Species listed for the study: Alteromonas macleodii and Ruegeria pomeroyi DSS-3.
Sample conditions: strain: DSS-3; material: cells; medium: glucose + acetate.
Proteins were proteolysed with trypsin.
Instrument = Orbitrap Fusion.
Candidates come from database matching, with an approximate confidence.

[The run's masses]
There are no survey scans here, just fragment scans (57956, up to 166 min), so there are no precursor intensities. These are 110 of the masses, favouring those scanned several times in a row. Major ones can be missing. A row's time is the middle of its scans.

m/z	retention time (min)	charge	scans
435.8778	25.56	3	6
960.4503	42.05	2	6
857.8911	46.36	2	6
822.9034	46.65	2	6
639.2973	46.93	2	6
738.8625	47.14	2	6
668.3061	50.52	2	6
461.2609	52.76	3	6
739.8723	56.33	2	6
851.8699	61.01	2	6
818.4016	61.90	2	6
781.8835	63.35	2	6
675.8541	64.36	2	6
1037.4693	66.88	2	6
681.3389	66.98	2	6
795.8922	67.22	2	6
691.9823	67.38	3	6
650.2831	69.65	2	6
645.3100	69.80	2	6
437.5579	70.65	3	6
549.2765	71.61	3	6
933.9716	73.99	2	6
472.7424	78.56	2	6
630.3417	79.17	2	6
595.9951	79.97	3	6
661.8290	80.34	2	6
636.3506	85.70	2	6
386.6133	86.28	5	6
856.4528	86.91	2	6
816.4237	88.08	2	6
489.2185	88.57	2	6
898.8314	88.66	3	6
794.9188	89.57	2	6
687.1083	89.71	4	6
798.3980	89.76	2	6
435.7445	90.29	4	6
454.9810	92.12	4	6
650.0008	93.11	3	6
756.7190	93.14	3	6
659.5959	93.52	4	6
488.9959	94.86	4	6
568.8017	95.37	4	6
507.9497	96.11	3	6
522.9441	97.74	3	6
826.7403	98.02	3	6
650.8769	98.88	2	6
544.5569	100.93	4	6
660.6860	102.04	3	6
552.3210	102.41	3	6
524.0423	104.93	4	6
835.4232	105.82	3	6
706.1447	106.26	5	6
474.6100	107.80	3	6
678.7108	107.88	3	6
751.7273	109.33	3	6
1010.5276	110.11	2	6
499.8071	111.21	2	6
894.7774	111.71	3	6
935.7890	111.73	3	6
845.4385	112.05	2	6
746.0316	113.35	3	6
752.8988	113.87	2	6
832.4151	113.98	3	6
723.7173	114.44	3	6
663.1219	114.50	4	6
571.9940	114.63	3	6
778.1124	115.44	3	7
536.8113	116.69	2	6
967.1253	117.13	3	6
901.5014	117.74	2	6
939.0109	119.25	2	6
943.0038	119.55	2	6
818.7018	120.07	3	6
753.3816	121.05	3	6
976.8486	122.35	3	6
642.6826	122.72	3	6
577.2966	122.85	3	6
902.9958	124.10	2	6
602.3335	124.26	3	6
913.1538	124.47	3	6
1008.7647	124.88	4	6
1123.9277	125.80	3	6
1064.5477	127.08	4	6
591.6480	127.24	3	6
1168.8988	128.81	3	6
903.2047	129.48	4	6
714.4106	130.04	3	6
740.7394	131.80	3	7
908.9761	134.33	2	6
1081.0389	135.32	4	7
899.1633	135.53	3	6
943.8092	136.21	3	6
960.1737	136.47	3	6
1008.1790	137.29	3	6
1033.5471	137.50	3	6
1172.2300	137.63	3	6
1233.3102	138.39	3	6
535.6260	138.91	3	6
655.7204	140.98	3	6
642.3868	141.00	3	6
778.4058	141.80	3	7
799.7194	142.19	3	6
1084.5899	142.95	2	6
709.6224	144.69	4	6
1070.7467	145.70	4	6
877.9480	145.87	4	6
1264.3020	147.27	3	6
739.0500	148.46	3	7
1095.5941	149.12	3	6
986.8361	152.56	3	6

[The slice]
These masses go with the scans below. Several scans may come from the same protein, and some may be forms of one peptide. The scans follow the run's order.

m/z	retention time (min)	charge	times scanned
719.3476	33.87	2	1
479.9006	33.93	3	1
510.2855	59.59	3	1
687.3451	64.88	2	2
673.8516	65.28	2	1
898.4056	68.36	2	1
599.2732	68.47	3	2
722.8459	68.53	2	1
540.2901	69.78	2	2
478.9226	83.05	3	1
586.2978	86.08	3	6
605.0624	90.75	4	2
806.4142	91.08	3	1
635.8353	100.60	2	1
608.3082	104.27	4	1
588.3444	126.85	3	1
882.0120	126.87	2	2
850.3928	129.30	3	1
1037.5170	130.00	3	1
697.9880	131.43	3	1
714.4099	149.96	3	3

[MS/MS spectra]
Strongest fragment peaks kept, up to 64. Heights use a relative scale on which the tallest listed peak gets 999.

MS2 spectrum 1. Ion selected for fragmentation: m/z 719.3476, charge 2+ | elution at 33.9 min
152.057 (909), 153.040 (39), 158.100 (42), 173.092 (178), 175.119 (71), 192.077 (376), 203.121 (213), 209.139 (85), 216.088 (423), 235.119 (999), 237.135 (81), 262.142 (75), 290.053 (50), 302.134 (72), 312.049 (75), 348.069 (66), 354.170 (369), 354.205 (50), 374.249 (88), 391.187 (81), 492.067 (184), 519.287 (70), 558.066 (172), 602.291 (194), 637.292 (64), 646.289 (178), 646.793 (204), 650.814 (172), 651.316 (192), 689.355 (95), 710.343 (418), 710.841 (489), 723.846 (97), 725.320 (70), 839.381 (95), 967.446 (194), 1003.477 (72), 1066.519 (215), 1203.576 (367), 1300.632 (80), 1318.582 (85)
Best match: HPHVFGDETRDK, very strong
Peak identities: 235.119 is b2 | 710.841 is parent-NH3++ | 710.343 is parent-H2O++ | 354.170 is b3-H2O | 1203.576 is y10 | 1066.519 is y9 | 646.793 is b11++ M+1 | 967.446 is y8 | 602.291 is y10++ | 651.316 is y11++ M+1 | 646.289 is b11++ | 650.814 is y11++ | 209.139 is internal HV-CO | 237.135 is internal HV | 1300.632 is y11 | 262.142 is y2 | 519.287 is y4 | 637.292 is b11-H2O++

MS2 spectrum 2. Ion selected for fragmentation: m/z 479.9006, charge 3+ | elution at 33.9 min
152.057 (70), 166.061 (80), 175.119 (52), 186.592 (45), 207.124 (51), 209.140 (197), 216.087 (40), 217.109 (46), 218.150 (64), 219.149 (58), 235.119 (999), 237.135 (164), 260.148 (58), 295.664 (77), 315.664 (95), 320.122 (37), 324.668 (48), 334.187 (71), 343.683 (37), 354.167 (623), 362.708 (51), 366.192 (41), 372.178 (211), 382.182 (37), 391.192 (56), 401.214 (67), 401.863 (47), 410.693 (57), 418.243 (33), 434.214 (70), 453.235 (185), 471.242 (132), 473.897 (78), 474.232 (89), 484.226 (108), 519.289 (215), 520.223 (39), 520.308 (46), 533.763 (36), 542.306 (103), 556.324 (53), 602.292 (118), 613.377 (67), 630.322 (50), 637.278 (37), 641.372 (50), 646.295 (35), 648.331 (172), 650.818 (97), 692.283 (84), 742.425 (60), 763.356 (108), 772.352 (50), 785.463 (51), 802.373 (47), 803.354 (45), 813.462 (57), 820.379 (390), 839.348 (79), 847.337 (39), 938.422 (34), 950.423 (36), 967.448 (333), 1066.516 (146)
Same neutral mass as scan 1, at another charge and at about the same time. The peaks in common include that scan's b2, b11++, y4, y8, y9, y10++ and y11++.
Best match: HPHVFGDETRDK, very strong
Peak identities: 235.119 is b2 | 354.167 is b3-H2O | 820.379 is y7 | 967.448 is y8 | 519.289 is y4 | 372.178 is b3 | 209.140 is internal HV-CO | 453.235 is b4-H2O | 648.331 is y5 | 237.135 is internal HV | 1066.516 is y9 | 471.242 is b4 | 602.292 is y10++ | 484.226 is y8++ | 763.356 is y6 | 650.818 is y11++ | 315.664 is y5-H2O++ | 474.232 is parent-H2O+++ M+1 | 473.897 is parent-H2O+++ | 334.187 is internal PHV | 434.214 is y11+++ | 401.214 is y3-NH3 | 260.148 is y4++ | 410.693 is y7++ | 207.124 is a2 | 630.322 is y5-H2O | 772.352 is b7-H2O | 324.668 is y5++ | 802.373 is y7-H2O | 401.863 is y10+++ | 217.109 is b2-H2O | 186.592 is b3++ | 803.354 is y7-NH3 | 320.122 is internal FGD | 382.182 is y6++ | 533.763 is y9++ | 950.423 is y8-NH3 | 646.295 is b11++ | 418.243 is y3
Further peaks fit a co-eluting peptide: RGTLNVTAK (2+), giving 218.150 is y2 | 542.306 is b5 | 641.372 is b6 | 742.425 is b7 | 813.462 is b8

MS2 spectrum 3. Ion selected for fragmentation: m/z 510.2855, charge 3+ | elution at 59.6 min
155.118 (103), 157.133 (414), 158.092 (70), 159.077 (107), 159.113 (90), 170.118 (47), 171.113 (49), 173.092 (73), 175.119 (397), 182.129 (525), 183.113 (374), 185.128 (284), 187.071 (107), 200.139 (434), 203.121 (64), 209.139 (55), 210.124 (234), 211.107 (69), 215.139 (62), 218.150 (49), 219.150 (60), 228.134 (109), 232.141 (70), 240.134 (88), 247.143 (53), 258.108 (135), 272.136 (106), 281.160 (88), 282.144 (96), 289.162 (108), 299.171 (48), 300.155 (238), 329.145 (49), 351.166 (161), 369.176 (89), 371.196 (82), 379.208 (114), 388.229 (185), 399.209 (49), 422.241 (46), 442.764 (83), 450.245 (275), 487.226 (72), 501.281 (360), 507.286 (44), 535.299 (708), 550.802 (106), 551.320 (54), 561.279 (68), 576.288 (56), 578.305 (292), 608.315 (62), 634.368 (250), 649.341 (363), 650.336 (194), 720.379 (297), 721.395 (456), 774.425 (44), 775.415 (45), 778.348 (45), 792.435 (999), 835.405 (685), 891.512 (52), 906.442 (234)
Best match: not identified

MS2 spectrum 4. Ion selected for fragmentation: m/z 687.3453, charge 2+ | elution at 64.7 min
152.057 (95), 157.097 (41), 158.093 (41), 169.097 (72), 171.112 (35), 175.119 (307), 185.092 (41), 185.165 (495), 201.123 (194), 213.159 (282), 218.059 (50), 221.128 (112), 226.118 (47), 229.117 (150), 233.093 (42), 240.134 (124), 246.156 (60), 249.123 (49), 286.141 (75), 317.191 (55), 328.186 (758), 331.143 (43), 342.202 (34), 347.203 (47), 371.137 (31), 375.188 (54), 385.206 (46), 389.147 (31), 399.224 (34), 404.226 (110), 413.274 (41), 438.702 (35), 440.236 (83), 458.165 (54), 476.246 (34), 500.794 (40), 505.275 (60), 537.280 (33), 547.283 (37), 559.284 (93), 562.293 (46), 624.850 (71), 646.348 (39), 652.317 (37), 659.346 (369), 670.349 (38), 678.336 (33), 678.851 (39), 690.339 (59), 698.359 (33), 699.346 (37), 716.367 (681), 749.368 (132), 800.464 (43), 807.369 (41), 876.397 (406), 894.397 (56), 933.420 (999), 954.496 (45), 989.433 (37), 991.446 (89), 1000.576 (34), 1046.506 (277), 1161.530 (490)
Best match: VLDLGC[Carbamidomethyl]GPGTSAAR, very strong
Peak identities: 933.420 is y10 | 328.186 is b3 | 716.367 is y8 | 185.165 is a2 | 1161.530 is y12 | 876.397 is y9 | 659.346 is y7 | 175.119 is y1 | 213.159 is b2 | 1046.506 is y11 | 201.123 is internal LD-CO | 229.117 is internal LD | 404.226 is y4 | 286.141 is internal DLG | 246.156 is y2 | 505.275 is y5 | 317.191 is y3 | 218.059 is internal GC[Carbamidomethyl] | 562.293 is y6 | 331.143 is internal LGC[Carbamidomethyl] | 158.093 is y1-NH3 | 699.346 is y8-NH3 | 171.112 is internal LG | 438.702 is y9++ | 399.224 is internal LDLG | 342.202 is internal LDL | 678.336 is parent-H2O++ | 698.359 is y8-H2O

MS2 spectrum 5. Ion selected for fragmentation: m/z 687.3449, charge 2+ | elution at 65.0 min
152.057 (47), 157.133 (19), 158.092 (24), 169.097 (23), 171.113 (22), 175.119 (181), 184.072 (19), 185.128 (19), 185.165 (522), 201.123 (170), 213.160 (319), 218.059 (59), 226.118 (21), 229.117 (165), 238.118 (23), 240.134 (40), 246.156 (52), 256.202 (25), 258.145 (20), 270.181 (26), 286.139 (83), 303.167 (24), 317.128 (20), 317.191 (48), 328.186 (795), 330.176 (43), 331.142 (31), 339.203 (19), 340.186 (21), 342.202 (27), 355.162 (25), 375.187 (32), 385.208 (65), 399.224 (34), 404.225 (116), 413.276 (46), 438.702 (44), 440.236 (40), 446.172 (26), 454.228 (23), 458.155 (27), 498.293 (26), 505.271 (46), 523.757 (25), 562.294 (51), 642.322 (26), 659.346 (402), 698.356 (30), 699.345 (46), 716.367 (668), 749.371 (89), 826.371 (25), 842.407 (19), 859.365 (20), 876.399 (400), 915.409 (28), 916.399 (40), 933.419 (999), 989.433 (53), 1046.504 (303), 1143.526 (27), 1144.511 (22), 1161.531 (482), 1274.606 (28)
The same precursor as scan 4 and at about the same time. Recurring here: scan 4's y6, y7, y8, y9, y9++, y10, y11 and y12.
Best match: VLDLGC[Carbamidomethyl]GPGTSAAR, very strong
Peak identities: 933.419 is y10 | 328.186 is b3 | 716.367 is y8 | 185.165 is a2 | 1161.531 is y12 | 659.346 is y7 | 876.399 is y9 | 213.160 is b2 | 1046.504 is y11 | 175.119 is y1 | 201.123 is internal LD-CO | 229.117 is internal LD | 404.225 is y4 | 286.139 is internal DLG | 218.059 is internal GC[Carbamidomethyl] | 246.156 is y2 | 562.294 is y6 | 317.191 is y3 | 505.271 is y5 | 699.345 is y8-NH3 | 438.702 is y9++ | 330.176 is y7++ | 916.399 is y10-NH3 | 399.224 is internal LDLG | 331.142 is internal LGC[Carbamidomethyl] | 698.356 is y8-H2O | 1274.606 is y13 | 915.409 is y10-H2O | 1143.526 is y12-H2O | 342.202 is internal LDL | 446.172 is internal DLGC[Carbamidomethyl] | 642.322 is y7-NH3 | 498.293 is b5 | 523.757 is y11++ | 158.092 is y1-NH3 | 171.113 is internal LG | 1144.511 is y12-NH3 | 859.365 is y9-NH3

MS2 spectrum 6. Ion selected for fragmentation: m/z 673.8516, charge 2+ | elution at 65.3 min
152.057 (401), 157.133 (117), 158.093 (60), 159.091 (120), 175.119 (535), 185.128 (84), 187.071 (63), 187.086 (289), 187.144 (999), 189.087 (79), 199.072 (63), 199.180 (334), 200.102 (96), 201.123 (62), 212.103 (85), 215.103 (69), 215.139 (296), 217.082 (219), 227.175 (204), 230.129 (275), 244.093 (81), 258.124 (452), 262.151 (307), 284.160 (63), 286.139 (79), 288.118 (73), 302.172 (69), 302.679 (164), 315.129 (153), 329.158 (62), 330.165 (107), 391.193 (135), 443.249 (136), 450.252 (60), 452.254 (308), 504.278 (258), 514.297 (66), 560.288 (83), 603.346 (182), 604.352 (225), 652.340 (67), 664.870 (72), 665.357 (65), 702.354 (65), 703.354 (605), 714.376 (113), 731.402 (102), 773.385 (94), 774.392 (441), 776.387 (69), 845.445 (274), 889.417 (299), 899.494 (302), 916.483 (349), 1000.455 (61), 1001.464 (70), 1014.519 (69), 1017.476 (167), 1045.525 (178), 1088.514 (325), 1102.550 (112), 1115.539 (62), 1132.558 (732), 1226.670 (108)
Best match: TLSEANQVLESR, very strong
Peak identities: 187.144 is a2 | 1132.558 is y10 | 175.119 is y1 | 916.483 is y8 | 262.151 is y2 | 215.139 is b2 | 845.445 is y7 | 504.278 is y4 | 603.346 is y5 | 1045.525 is y9 | 315.129 is internal EAN | 391.193 is y3 | 714.376 is y6-NH3 | 330.165 is internal LSE | 731.402 is y6 | 288.118 is internal SEA | 302.172 is b3 | 284.160 is b3-H2O | 1115.539 is y10-NH3 | 158.093 is y1-NH3
Further peaks fit a co-eluting peptide: AWAQDAPSAAAMR (2+), giving 258.124 is b2 | 329.158 is b3 | 703.354 is y7 | 774.392 is y8 | 889.417 is y9 | 1017.476 is y10 | 1088.514 is y11

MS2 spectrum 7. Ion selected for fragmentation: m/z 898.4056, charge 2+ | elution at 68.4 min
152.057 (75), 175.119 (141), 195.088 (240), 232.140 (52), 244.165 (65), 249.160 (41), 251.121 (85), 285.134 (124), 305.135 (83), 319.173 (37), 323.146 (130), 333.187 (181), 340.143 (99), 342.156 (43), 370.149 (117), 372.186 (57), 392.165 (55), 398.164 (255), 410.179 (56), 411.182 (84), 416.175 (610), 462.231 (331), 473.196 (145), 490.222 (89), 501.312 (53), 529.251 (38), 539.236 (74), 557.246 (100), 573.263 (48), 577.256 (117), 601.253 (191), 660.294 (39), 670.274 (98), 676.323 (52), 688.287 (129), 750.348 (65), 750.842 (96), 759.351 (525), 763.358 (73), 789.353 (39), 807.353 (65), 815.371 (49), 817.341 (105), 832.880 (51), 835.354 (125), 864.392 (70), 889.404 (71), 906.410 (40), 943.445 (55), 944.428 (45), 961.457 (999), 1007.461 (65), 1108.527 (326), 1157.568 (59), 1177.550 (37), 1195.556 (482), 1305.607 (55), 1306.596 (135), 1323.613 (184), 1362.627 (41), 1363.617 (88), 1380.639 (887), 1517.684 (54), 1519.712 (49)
Best match: MFHGQSFPTSVDETGR, very strong
Peak identities: 961.457 is y9 | 1380.639 is y13 | 416.175 is b3 | 759.351 is y14++ | 1195.556 is y11 | 462.231 is y4 | 1108.527 is y10 | 398.164 is b3-H2O | 195.088 is internal HG | 601.253 is b5 | 1323.613 is y12 | 333.187 is y3 | 473.196 is b4 | 175.119 is y1 | 1306.596 is y12-NH3 | 323.146 is internal HGQ | 688.287 is b6 | 835.354 is b7 | 285.134 is internal FH | 577.256 is y5 | 817.341 is b7-H2O | 670.274 is b6-H2O | 750.842 is y14-NH3++ | 1363.617 is y13-NH3 | 251.121 is a2 | 763.358 is y7 | 889.404 is parent-H2O++ | 750.348 is y14-H2O++ | 807.353 is a7 | 410.179 is internal HGQS | 943.445 is y9-H2O | 1305.607 is y12-H2O | 1517.684 is y14 | 232.140 is y2 | 676.323 is y6 | 832.880 is y15++ | 573.263 is a5 | 944.428 is y9-NH3 | 342.156 is internal FHG | 1362.627 is y13-H2O | 660.294 is a6 | 1177.550 is y11-H2O

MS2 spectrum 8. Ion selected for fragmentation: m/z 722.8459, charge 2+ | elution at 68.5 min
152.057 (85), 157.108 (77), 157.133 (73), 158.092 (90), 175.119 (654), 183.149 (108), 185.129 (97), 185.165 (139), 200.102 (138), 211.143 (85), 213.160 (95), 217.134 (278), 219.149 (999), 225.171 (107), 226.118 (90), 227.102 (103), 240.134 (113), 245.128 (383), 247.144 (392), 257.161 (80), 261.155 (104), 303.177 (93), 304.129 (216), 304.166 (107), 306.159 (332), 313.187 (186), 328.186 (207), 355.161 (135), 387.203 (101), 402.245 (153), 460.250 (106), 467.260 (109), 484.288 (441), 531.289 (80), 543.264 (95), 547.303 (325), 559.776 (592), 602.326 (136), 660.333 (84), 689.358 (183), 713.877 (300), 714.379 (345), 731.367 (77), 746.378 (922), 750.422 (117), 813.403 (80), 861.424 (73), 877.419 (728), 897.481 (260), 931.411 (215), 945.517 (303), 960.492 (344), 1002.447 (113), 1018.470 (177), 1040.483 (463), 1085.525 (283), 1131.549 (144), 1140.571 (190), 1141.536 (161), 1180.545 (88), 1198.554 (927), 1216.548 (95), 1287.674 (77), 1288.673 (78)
Best match: FVGTYMGSAEVQR, very strong
Peak identities: 219.149 is a2 | 1198.554 is y11 | 746.378 is y7 | 877.419 is y8 | 175.119 is y1 | 1040.483 is y9 | 247.144 is b2 | 689.358 is y6 | 1141.536 is y10 | 402.245 is y3 | 602.326 is y5 | 304.166 is b3 | 387.203 is b4-H2O | 303.177 is y2 | 158.092 is y1-NH3 | 1180.545 is y11-H2O | 531.289 is y4 | 157.108 is y1-H2O
Further peaks fit a co-eluting peptide: FPLPEQAAEAQNK (2+), giving 245.128 is b2 | 261.155 is y2 | 460.250 is y4 | 660.333 is y6 | 731.367 is y7 | 1085.525 is y10

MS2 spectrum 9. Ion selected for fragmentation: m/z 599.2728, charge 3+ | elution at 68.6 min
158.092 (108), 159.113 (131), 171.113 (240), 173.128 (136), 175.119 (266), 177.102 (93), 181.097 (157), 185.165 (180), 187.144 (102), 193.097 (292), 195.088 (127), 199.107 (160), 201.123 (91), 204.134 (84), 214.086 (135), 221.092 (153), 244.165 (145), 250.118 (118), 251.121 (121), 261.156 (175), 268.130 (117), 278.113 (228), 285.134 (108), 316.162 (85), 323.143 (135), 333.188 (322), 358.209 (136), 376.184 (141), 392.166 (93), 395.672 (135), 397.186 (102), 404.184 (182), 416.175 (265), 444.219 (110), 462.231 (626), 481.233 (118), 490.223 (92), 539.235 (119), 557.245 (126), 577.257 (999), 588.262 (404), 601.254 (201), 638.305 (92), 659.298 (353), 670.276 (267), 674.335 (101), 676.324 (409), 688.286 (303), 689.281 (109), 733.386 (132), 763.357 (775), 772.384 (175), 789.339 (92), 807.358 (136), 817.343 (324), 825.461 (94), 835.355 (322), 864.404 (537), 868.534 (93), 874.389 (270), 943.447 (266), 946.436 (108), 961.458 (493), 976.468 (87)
The same neutral mass as scan 7, in a different charge state and at about the same time. Shared peaks include scan 7's b7, y1, y3, y4, y5, y6, y7 and y9.
Best match: MFHGQSFPTSVDETGR, very strong
Peak identities: 577.257 is y5 | 763.357 is y7 | 462.231 is y4 | 864.404 is y8 | 961.458 is y9 | 676.324 is y6 | 659.298 is y6-NH3 | 817.343 is b7-H2O | 835.355 is b7 | 333.188 is y3 | 688.286 is b6 | 670.276 is b6-H2O | 175.119 is y1 | 943.447 is y9-H2O | 416.175 is b3 | 171.113 is internal PT-CO | 601.254 is b5 | 199.107 is internal PT | 181.097 is internal PT-H2O | 807.358 is a7 | 323.143 is internal HGQ | 195.088 is internal HG | 251.121 is a2 | 481.233 is y9++ | 444.219 is y4-H2O | 158.092 is y1-NH3 | 285.134 is internal FH | 316.162 is y3-NH3

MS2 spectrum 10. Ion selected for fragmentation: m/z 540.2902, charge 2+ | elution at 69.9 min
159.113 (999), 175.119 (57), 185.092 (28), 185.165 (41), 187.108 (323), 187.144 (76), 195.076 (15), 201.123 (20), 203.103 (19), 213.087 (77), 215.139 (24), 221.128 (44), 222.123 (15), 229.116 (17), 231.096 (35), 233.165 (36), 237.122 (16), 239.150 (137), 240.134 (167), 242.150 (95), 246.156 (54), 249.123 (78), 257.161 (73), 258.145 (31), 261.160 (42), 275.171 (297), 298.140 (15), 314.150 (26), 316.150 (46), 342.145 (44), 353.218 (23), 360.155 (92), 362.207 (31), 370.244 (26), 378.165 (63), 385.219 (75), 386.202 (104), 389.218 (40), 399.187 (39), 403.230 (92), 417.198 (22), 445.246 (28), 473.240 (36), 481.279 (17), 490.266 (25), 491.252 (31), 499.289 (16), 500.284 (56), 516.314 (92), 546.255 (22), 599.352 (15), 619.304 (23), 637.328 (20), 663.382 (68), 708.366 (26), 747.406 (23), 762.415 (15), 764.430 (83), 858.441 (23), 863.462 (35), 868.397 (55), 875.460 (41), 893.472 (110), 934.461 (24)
Best match: SVETFLQKQ, very strong
Peak identities: 159.113 is a2 | 187.108 is b2 | 275.171 is y2 | 893.472 is y7 | 386.202 is y3-NH3 | 242.150 is internal LQ | 403.230 is y3 | 516.314 is y4 | 360.155 is internal ETF-H2O | 764.430 is y6 | 249.123 is internal TF | 213.087 is internal ET-H2O | 385.219 is y3-H2O | 257.161 is y2-H2O | 663.382 is y5 | 378.165 is internal ETF | 316.150 is b3 | 221.128 is internal TF-CO | 261.160 is internal FL | 875.460 is y7-H2O | 389.218 is internal FLQ | 399.187 is b4-H2O | 233.165 is internal FL-CO | 231.096 is internal ET | 258.145 is y2-NH3 | 491.252 is internal ETFL | 362.207 is internal TFL | 370.244 is internal LQK | 490.266 is internal TFLQ | 747.406 is y6-NH3 | 417.198 is b4 | 546.255 is b5-H2O | 201.123 is internal VE-CO | 203.103 is internal ET-CO | 229.116 is internal VE | 499.289 is y4-NH3 | 298.140 is b3-H2O
Further peaks fit a co-eluting peptide: TLTYVPIDR (2+), giving 175.119 is y1 | 215.139 is b2 | 500.284 is y4 | 599.352 is y5 | 762.415 is y6 | 863.462 is y7

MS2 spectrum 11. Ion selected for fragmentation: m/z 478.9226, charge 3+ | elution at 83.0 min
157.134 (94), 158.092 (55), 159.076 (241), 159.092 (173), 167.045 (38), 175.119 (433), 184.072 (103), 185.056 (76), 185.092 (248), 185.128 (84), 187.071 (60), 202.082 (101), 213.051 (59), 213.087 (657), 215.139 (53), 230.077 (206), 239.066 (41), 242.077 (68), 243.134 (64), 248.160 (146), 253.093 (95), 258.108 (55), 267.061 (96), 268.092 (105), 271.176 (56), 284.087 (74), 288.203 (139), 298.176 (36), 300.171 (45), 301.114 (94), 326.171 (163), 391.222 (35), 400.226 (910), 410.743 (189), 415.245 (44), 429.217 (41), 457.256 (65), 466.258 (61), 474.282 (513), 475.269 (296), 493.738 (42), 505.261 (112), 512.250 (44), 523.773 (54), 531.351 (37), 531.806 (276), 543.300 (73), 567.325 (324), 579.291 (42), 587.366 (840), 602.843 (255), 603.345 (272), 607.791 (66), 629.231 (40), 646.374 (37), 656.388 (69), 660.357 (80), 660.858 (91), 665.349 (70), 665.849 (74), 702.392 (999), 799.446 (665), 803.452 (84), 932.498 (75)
Best match: NDAALEFLQTRR via the M+1 peak, strong
Peak identities: 175.119 is y1 | 567.325 is y9++ | 475.269 is y7++ | 531.806 is y8++ | 603.345 is y10++ M+1 | 602.843 is y10++ | 230.077 is b2 | 410.743 is y6++ | 202.082 is a2 | 301.114 is b3 | 660.858 is y11++ M+1 | 803.452 is y6-NH3 | 660.357 is y11++ | 932.498 is y7-NH3 | 284.087 is b3-NH3 | 543.300 is y4-NH3 | 656.388 is y5-NH3 | 466.258 is y7-H2O++ | 213.051 is b2-NH3 | 258.108 is internal DAA | 158.092 is y1-NH3 | 415.245 is y3-NH3

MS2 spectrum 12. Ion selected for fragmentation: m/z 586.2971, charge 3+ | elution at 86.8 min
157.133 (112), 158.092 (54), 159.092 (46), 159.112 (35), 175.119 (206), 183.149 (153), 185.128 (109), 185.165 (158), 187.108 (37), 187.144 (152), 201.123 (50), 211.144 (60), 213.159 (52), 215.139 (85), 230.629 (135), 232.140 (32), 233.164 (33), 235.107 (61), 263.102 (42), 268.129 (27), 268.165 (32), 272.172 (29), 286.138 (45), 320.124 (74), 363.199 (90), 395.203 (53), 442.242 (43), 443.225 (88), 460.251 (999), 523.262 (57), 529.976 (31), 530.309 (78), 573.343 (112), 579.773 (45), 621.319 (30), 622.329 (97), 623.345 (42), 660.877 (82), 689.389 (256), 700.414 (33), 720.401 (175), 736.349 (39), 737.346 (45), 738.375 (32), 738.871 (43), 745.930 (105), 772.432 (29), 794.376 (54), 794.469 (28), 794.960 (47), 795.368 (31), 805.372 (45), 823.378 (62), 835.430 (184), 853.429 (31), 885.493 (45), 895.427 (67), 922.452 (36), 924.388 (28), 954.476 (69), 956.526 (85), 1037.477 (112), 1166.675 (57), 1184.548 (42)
Best match: IKESDYSVDFLPSTR, very strong
Peak identities: 460.251 is y4 | 175.119 is y1 | 835.430 is y7 | 720.401 is y6 | 183.149 is internal LP-CO | 230.629 is y4++ | 1037.477 is b9 | 363.199 is y3 | 443.225 is y4-NH3 | 823.378 is b7 | 235.107 is internal DF-CO | 211.144 is internal LP | 158.092 is y1-NH3 | 286.138 is internal PST | 805.372 is b7-H2O | 442.242 is y4-H2O | 1184.548 is b10 | 263.102 is internal DF | 736.349 is b6 | 187.108 is internal SV | 922.452 is b8 | 159.112 is internal SV-CO | 268.129 is internal PST-H2O

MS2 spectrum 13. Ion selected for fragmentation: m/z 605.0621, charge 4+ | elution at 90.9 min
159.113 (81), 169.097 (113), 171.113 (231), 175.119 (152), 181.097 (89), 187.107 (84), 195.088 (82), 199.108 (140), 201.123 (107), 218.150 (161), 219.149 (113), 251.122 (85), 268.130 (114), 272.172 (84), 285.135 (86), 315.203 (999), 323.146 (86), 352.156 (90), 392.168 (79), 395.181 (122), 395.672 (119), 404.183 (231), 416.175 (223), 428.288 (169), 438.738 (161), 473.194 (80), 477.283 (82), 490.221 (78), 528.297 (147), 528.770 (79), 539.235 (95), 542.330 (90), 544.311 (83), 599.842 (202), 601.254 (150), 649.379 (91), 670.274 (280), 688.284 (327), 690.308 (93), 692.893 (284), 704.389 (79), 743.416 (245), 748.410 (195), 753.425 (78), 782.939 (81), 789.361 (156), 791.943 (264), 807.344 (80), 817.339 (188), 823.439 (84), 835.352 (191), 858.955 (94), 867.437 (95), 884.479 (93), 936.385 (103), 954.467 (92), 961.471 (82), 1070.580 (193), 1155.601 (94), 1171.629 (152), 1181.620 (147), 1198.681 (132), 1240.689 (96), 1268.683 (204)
Relative to scan 7, the neutral mass is about 621.42 Da heavier. Recurring here: scan 7's b3, b4, b5, b6 and b7. Shifted by that mass: scan 7's y5 to 1198.681 (y11 here).
Best match: MFHGQSFPTSVDETGRLVLPAK, very strong
Peak identities: 315.203 is y3 | 688.284 is b6 | 692.893 is y13++ | 670.274 is b6-H2O | 791.943 is y15++ | 743.416 is y14++ | 171.113 is internal PT-CO | 416.175 is b3 | 599.842 is y11++ | 835.352 is b7 | 817.339 is b7-H2O | 428.288 is y4 | 218.150 is y2 | 601.254 is b5 | 528.297 is y15+++ | 199.108 is internal PT | 1198.681 is y11 | 169.097 is internal PA | 201.123 is y2-NH3 | 649.379 is y12++ | 542.330 is y10++ | 181.097 is internal PT-H2O | 285.135 is internal FH | 323.146 is internal HGQ | 251.122 is a2 | 187.107 is internal SV | 195.088 is internal HG | 159.113 is internal SV-CO | 782.939 is y15-H2O++ | 473.194 is b4

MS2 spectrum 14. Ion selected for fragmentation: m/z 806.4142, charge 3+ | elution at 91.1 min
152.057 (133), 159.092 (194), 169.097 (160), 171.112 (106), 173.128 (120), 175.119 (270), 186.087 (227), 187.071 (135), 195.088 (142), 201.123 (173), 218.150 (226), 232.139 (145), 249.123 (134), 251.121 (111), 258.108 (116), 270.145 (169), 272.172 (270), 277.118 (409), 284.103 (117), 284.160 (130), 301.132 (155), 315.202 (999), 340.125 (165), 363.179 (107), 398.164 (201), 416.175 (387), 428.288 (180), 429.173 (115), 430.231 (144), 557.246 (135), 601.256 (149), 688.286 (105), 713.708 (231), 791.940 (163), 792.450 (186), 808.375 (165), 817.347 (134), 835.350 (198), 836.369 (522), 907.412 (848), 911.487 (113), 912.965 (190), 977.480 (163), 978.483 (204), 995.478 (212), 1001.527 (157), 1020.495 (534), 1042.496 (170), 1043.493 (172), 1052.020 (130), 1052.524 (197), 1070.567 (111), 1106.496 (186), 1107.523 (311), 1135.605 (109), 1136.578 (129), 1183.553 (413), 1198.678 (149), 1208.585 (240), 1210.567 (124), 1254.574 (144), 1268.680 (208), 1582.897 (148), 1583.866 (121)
Same neutral mass as scan 13, at another charge and at about the same time. The peaks in common include scan 13's b5, b6, b7, y2, y3, y4, y11 and y15++.
Best match: MFHGQSFPTSVDETGRLVLPAK, strong
Peak identities: 315.202 is y3 | 416.175 is b3 | 713.708 is y20+++ | 218.150 is y2 | 995.478 is b18++ | 398.164 is b3-H2O | 835.350 is b7 | 1052.524 is b19++ M+1 | 428.288 is y4 | 201.123 is y2-NH3 | 791.940 is y15++ | 1001.527 is y19++ | 301.132 is b5++ | 601.256 is b5 | 1198.678 is y11 | 817.347 is b7-H2O | 1052.020 is b19++ | 251.121 is a2 | 688.286 is b6

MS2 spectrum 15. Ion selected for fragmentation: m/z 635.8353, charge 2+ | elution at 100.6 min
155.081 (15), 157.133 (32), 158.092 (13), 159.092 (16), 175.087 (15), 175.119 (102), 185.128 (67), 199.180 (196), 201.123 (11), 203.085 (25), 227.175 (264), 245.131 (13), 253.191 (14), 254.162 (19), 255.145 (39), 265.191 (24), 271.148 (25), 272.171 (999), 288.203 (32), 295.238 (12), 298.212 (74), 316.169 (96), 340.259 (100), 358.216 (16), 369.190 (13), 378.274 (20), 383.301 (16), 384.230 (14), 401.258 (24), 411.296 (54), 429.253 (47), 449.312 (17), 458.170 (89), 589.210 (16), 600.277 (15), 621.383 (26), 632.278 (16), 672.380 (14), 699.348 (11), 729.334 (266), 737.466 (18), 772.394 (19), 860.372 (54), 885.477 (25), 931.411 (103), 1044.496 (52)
Best match: LLIAMPGMGDPR, very strong
Peak identities: 272.171 is y2 | 729.334 is y7 | 227.175 is b2 | 199.180 is a2 | 931.411 is y9 | 175.119 is y1 | 340.259 is b3 | 316.169 is internal IAM | 458.170 is internal PGMGD | 298.212 is internal LIA | 185.128 is internal IA | 411.296 is b4 | 860.372 is y8 | 1044.496 is y10 | 429.253 is internal LIAM | 255.145 is y2-NH3 | 157.133 is internal IA-CO | 621.383 is b6-H2O | 203.085 is internal AM | 254.162 is y2-H2O | 632.278 is y6 | 383.301 is a4 | 155.081 is internal PG | 158.092 is y1-NH3 | 369.190 is y3-H2O

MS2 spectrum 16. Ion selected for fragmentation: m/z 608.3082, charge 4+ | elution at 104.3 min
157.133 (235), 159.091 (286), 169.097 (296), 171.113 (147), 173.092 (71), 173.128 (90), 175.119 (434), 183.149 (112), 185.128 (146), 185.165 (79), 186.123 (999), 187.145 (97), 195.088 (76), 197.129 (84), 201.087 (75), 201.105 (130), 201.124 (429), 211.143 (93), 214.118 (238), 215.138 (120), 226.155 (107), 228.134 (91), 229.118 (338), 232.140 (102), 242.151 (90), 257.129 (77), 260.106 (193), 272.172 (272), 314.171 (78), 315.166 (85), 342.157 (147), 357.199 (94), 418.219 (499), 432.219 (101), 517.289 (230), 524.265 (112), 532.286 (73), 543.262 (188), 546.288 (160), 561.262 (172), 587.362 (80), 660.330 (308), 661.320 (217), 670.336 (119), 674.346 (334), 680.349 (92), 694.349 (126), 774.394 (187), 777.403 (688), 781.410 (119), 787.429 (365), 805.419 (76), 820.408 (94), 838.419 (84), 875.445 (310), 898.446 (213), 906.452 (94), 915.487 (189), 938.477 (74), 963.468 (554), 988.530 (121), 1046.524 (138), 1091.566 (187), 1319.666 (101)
Best match: NVFGHTVQLDPMKGEPYVWGR, very strong
Peak identities: 186.123 is a2 | 777.403 is y6 | 963.468 is y8 | 418.219 is y3 | 175.119 is y1 | 201.124 is internal TV | 229.118 is internal LD | 660.330 is y11++ | 159.091 is immonium W | 214.118 is b2 | 517.289 is y4 | 661.320 is b12-H2O++ | 543.262 is internal PMKGE | 1091.566 is y9 | 774.394 is y13++ | 546.288 is y9++ | 342.157 is internal FGH | 670.336 is b12++ | 232.140 is y2 | 1319.666 is y11 | 357.199 is internal PMK | 906.452 is y7 | 680.349 is y5 | 228.134 is internal VQ | 242.151 is internal QL | 173.128 is internal TV-CO | 315.166 is internal KGE | 838.419 is y14++ | 195.088 is internal GH | 938.477 is y16++
Further peaks fit a co-eluting peptide: GIMQLIEQER (2+), giving 171.113 is b2 | 432.219 is y3 | 561.262 is y4 | 674.346 is y5 | 787.429 is y6 | 915.487 is y7

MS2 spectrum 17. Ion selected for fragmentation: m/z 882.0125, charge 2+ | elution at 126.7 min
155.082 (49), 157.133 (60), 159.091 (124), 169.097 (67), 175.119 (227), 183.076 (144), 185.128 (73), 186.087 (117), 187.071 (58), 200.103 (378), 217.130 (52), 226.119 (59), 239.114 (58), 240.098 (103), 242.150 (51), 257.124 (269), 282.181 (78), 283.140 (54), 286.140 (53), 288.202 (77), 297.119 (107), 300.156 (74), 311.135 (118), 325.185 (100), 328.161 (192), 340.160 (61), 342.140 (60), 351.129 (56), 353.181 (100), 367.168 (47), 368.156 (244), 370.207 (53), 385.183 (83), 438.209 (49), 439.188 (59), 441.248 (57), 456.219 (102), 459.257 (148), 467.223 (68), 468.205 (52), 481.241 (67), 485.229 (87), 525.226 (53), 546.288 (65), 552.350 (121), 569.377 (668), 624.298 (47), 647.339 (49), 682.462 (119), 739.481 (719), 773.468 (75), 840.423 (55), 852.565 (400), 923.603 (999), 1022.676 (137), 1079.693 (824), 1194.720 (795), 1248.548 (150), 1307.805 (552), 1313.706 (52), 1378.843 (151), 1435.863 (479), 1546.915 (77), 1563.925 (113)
Best match: AQQGALDGVALGLPALLR, very strong
Peak identities: 923.603 is y9 | 1079.693 is y11 | 1194.720 is y12 | 739.481 is y7 | 569.377 is y5 | 1307.805 is y13 | 1435.863 is y15 | 852.565 is y8 | 200.103 is b2 | 257.124 is internal QQ | 368.156 is b4-NH3 | 175.119 is y1 | 328.161 is b3 | 1378.843 is y14 | 183.076 is b2-NH3 | 1022.676 is y10 | 552.350 is y5-NH3 | 682.462 is y6 | 311.135 is b3-NH3 | 186.087 is internal QG | 1563.925 is y16 | 456.219 is b5 | 385.183 is b4 | 282.181 is internal LPA | 288.202 is y2 | 300.156 is internal ALD | 185.128 is internal AL | 169.097 is internal PA | 157.133 is internal AL-CO | 840.423 is b9 | 286.140 is internal LDG | 370.207 is internal QGAL | 242.150 is internal GAL | 438.209 is b5-H2O | 367.168 is b4-H2O

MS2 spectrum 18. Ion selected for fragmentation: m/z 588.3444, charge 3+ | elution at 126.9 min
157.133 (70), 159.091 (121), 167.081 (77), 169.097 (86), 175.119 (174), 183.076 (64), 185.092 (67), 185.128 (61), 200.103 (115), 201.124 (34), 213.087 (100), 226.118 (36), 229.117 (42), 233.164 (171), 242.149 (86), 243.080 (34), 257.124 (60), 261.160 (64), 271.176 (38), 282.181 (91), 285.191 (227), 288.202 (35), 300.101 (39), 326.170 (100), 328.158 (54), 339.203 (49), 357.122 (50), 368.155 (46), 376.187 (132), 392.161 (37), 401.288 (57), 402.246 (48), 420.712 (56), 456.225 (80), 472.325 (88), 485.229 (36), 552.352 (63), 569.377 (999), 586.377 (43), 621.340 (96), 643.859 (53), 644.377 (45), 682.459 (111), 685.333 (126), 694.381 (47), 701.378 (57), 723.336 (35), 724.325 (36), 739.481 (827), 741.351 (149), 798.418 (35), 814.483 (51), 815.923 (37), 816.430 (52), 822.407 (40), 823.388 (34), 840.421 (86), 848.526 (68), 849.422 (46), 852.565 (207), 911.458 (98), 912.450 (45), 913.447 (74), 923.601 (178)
Same neutral mass as scan 17, in a different charge state and at about the same time. The peaks in common include scan 17's b9, y1, y2, y5, y6, y7, y8 and y9.
Best match: AQQGALDGVALGLPALLR, very strong
Peak identities: 569.377 is y5 | 739.481 is y7 | 285.191 is y5++ | 852.565 is y8 | 923.601 is y9 | 175.119 is y1 | 741.351 is b8 | 200.103 is b2 | 682.459 is y6 | 911.458 is b10 | 282.181 is internal LPA | 472.325 is y4 | 169.097 is internal PA | 242.149 is internal GAL | 840.421 is b9 | 157.133 is internal AL-CO | 183.076 is b2-NH3 | 552.352 is y5-NH3 | 185.128 is internal AL | 257.124 is internal QQ | 401.288 is y3 | 328.158 is b3 | 339.203 is internal GLPA | 368.155 is b4-NH3 | 229.117 is internal LD | 822.407 is b9-H2O | 271.176 is y2-NH3 | 724.325 is b8-NH3 | 723.336 is b8-H2O | 288.202 is y2 | 201.124 is internal LD-CO | 823.388 is b9-NH3

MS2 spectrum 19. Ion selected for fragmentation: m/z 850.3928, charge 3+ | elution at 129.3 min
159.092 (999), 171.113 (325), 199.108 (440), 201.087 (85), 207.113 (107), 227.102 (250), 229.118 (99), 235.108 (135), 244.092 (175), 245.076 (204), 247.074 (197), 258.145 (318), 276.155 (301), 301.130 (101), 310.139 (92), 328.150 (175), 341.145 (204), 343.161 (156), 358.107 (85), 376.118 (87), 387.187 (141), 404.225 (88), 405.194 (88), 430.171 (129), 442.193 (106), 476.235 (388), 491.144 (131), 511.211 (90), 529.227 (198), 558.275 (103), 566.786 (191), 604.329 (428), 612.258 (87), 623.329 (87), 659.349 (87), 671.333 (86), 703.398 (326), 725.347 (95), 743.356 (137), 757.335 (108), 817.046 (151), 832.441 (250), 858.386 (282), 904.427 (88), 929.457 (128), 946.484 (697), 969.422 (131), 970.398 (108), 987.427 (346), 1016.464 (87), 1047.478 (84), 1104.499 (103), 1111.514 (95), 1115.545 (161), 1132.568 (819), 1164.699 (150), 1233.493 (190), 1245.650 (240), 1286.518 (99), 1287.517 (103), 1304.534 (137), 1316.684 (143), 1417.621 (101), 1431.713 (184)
Best match: TPENSTLDEMDALWNEVKAEEK, strong or PTENSTLDEMDALWNEVKAEEK, very weak
Peak identities for the leading candidate: 159.092 is immonium W | 1132.568 is y9 | 946.484 is y8 | 199.108 is b2 | 604.329 is y5 | 476.235 is y4 | 987.427 is b9 | 703.398 is y6 | 171.113 is a2 | 258.145 is y2-H2O | 276.155 is y2 | 858.386 is b8 | 227.102 is internal PE | 832.441 is y7 | 1245.650 is y10 | 341.145 is internal PEN | 245.076 is internal DE | 529.227 is b5 | 247.074 is internal MD | 566.786 is y9++ | 1233.493 is b11 | 1431.713 is y12 | 244.092 is internal EN | 328.150 is b3 | 1115.545 is y9-NH3 | 343.161 is internal NEV | 1316.684 is y11 | 387.187 is y3-H2O | 1304.534 is b12 | 743.356 is b7 | 969.422 is b9-H2O | 491.144 is internal DEMD | 430.171 is internal WNE | 929.457 is y8-NH3 | 970.398 is b9-NH3 | 442.193 is b4 | 558.275 is y9-NH3++ | 1287.517 is b12-H2O M+1 | 301.130 is internal WN | 1417.621 is b13 | 1286.518 is b12-H2O | 229.118 is internal LD | 725.347 is b7-H2O | 1111.514 is y19++ | 310.139 is b3-H2O | 511.211 is b5-H2O | 405.194 is y3 | 623.329 is y10++ | 376.118 is internal DEM | 612.258 is b6-H2O | 201.087 is internal AE | 358.107 is internal DEM-H2O

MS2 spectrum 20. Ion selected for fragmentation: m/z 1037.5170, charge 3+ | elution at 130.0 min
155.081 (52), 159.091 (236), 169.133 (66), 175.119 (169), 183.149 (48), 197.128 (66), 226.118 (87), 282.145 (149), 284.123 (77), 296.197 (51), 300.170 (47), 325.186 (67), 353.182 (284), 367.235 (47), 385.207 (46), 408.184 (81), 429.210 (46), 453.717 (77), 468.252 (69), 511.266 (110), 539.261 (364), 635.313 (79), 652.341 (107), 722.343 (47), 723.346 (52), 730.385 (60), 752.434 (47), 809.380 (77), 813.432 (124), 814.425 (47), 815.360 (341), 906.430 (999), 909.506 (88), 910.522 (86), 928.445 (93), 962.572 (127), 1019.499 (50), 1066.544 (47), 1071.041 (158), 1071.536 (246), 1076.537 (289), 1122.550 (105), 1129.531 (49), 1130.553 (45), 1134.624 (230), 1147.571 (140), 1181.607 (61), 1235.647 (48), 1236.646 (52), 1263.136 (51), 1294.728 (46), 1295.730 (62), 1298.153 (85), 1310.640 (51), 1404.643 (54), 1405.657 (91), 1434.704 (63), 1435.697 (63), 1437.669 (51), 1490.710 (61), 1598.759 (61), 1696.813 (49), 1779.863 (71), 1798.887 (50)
Best match: no confident match

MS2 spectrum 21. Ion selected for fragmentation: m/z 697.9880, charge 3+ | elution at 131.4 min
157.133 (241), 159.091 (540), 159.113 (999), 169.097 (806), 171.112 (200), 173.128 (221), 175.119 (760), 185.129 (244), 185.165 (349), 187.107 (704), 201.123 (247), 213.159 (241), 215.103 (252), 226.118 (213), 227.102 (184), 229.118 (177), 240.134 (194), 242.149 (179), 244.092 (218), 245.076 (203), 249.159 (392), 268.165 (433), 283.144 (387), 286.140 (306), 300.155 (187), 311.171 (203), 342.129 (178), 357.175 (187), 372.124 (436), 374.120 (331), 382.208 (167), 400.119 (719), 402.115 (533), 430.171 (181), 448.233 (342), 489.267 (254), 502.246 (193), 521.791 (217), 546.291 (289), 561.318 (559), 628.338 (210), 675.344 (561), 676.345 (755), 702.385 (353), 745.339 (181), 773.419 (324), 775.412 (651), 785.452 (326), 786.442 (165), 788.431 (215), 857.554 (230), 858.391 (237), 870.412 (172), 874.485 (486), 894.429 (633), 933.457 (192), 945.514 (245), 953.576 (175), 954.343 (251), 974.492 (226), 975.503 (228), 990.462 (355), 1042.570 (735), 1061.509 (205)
Relative to scan 19, this peptide measures about 457.21 Da lighter. Recurring here: scan 19's b8. Moved by the same mass: scan 19's y8 to 489.267 (y4 here), y9 to 675.344 (y5 here), y10 to 788.431 (y6 here), y12 to 974.492 (y8 here).
Best match: TPENSTLDEMDALWNEVK, strong
Peak identities: 675.344 is y5 | 159.091 is immonium W | 489.267 is y4 | 858.391 is b8 | 975.503 is y8 M+1 | 974.492 is y8 | 788.431 is y6 | 171.112 is a2 | 300.155 is a3
Further peaks fit a co-eluting peptide: SVSMADLIVLAGC[Carbamidomethyl]AGVEQAAK (3+), giving 187.107 is b2 | 546.291 is y5 | 773.419 is y8 | 990.462 is y10 | 1061.509 is y11

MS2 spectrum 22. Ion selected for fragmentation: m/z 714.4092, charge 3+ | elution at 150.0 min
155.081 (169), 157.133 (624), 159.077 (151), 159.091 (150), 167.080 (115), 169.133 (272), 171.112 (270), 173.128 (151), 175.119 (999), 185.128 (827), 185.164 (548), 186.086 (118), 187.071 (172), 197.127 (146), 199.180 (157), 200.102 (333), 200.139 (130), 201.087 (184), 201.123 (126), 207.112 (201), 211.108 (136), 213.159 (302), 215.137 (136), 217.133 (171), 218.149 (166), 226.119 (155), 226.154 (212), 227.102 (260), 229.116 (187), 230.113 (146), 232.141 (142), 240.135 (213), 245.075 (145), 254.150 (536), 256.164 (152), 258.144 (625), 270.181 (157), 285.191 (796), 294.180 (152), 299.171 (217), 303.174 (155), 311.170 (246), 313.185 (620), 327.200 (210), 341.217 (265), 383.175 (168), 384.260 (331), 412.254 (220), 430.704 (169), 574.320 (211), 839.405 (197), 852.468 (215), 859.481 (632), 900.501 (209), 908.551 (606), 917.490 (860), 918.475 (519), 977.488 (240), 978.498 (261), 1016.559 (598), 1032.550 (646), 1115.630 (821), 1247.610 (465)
Best match: no peptide assigned

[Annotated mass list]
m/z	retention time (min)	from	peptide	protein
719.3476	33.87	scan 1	HPHVFGDETRDK	Nucleoside triphosphate pyrophosphohydrolase (Q5LQL9)
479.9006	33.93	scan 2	HPHVFGDETRDK	Nucleoside triphosphate pyrophosphohydrolase (Q5LQL9)
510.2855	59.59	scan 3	unknown	-
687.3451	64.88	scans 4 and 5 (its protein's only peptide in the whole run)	VLDLGC[Carbamidomethyl]GPGTSAAR	Methyltransferase domain-containing protein (Q5LNJ3) (rests on one peptide)
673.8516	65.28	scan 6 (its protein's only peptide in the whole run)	TLSEANQVLESR	C4-dicarboxylate transport sensor protein DctB (Q5LQ66) (rests on one peptide)
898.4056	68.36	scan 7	MFHGQSFPTSVDETGR	mraZ
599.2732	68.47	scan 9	MFHGQSFPTSVDETGR	mraZ
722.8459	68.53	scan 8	FVGTYMGSAEVQR	Lipoprotein (Q5LS63)
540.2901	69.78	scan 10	SVETFLQKQ	Lipoprotein (Q5LS63)
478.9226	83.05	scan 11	NDAALEFLQTRR via the M+1 peak	Putative NAD(P)H nitroreductase (Q5LUW7)
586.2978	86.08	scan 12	IKESDYSVDFLPSTR	Lipoprotein (Q5LS63)
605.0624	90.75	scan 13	MFHGQSFPTSVDETGRLVLPAK	mraZ
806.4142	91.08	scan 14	MFHGQSFPTSVDETGRLVLPAK	mraZ
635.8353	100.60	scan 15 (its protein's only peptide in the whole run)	LLIAMPGMGDPR	SPO0296 (rests on one peptide)
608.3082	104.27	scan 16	NVFGHTVQLDPMKGEPYVWGR	Lipoprotein (Q5LS63)
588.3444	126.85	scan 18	AQQGALDGVALGLPALLR	Nucleoside triphosphate pyrophosphohydrolase (Q5LQL9)
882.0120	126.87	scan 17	AQQGALDGVALGLPALLR	Nucleoside triphosphate pyrophosphohydrolase (Q5LQL9)
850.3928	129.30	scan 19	TPENSTLDEMDALWNEVKAEEK	Nucleoside triphosphate pyrophosphohydrolase (Q5LQL9)
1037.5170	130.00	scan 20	unknown	-
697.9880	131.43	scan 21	TPENSTLDEMDALWNEVK	Nucleoside triphosphate pyrophosphohydrolase (Q5LQL9)
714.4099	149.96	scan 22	unknown	-

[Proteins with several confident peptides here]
- Scans 1, 2, 17, 18, 19 and 21: 4 peptides of Nucleoside triphosphate pyrophosphohydrolase (SPO2469, Q5LQL9). These scans cover residues 106-117, 138-155 and 249-270 of its 273 residues.
- Scans 7, 9, 13 and 14: 2 peptides of Transcriptional regulator MraZ (mraZ, Q5LU80). These scans cover residues 87-108 of its 167 residues.
- Scans 8, 10, 12 and 16: 4 peptides of Lipoprotein (SPO1906, Q5LS63). These scans cover residues 34-46, 82-96, 107-127 and 175-183 of its 183 residues.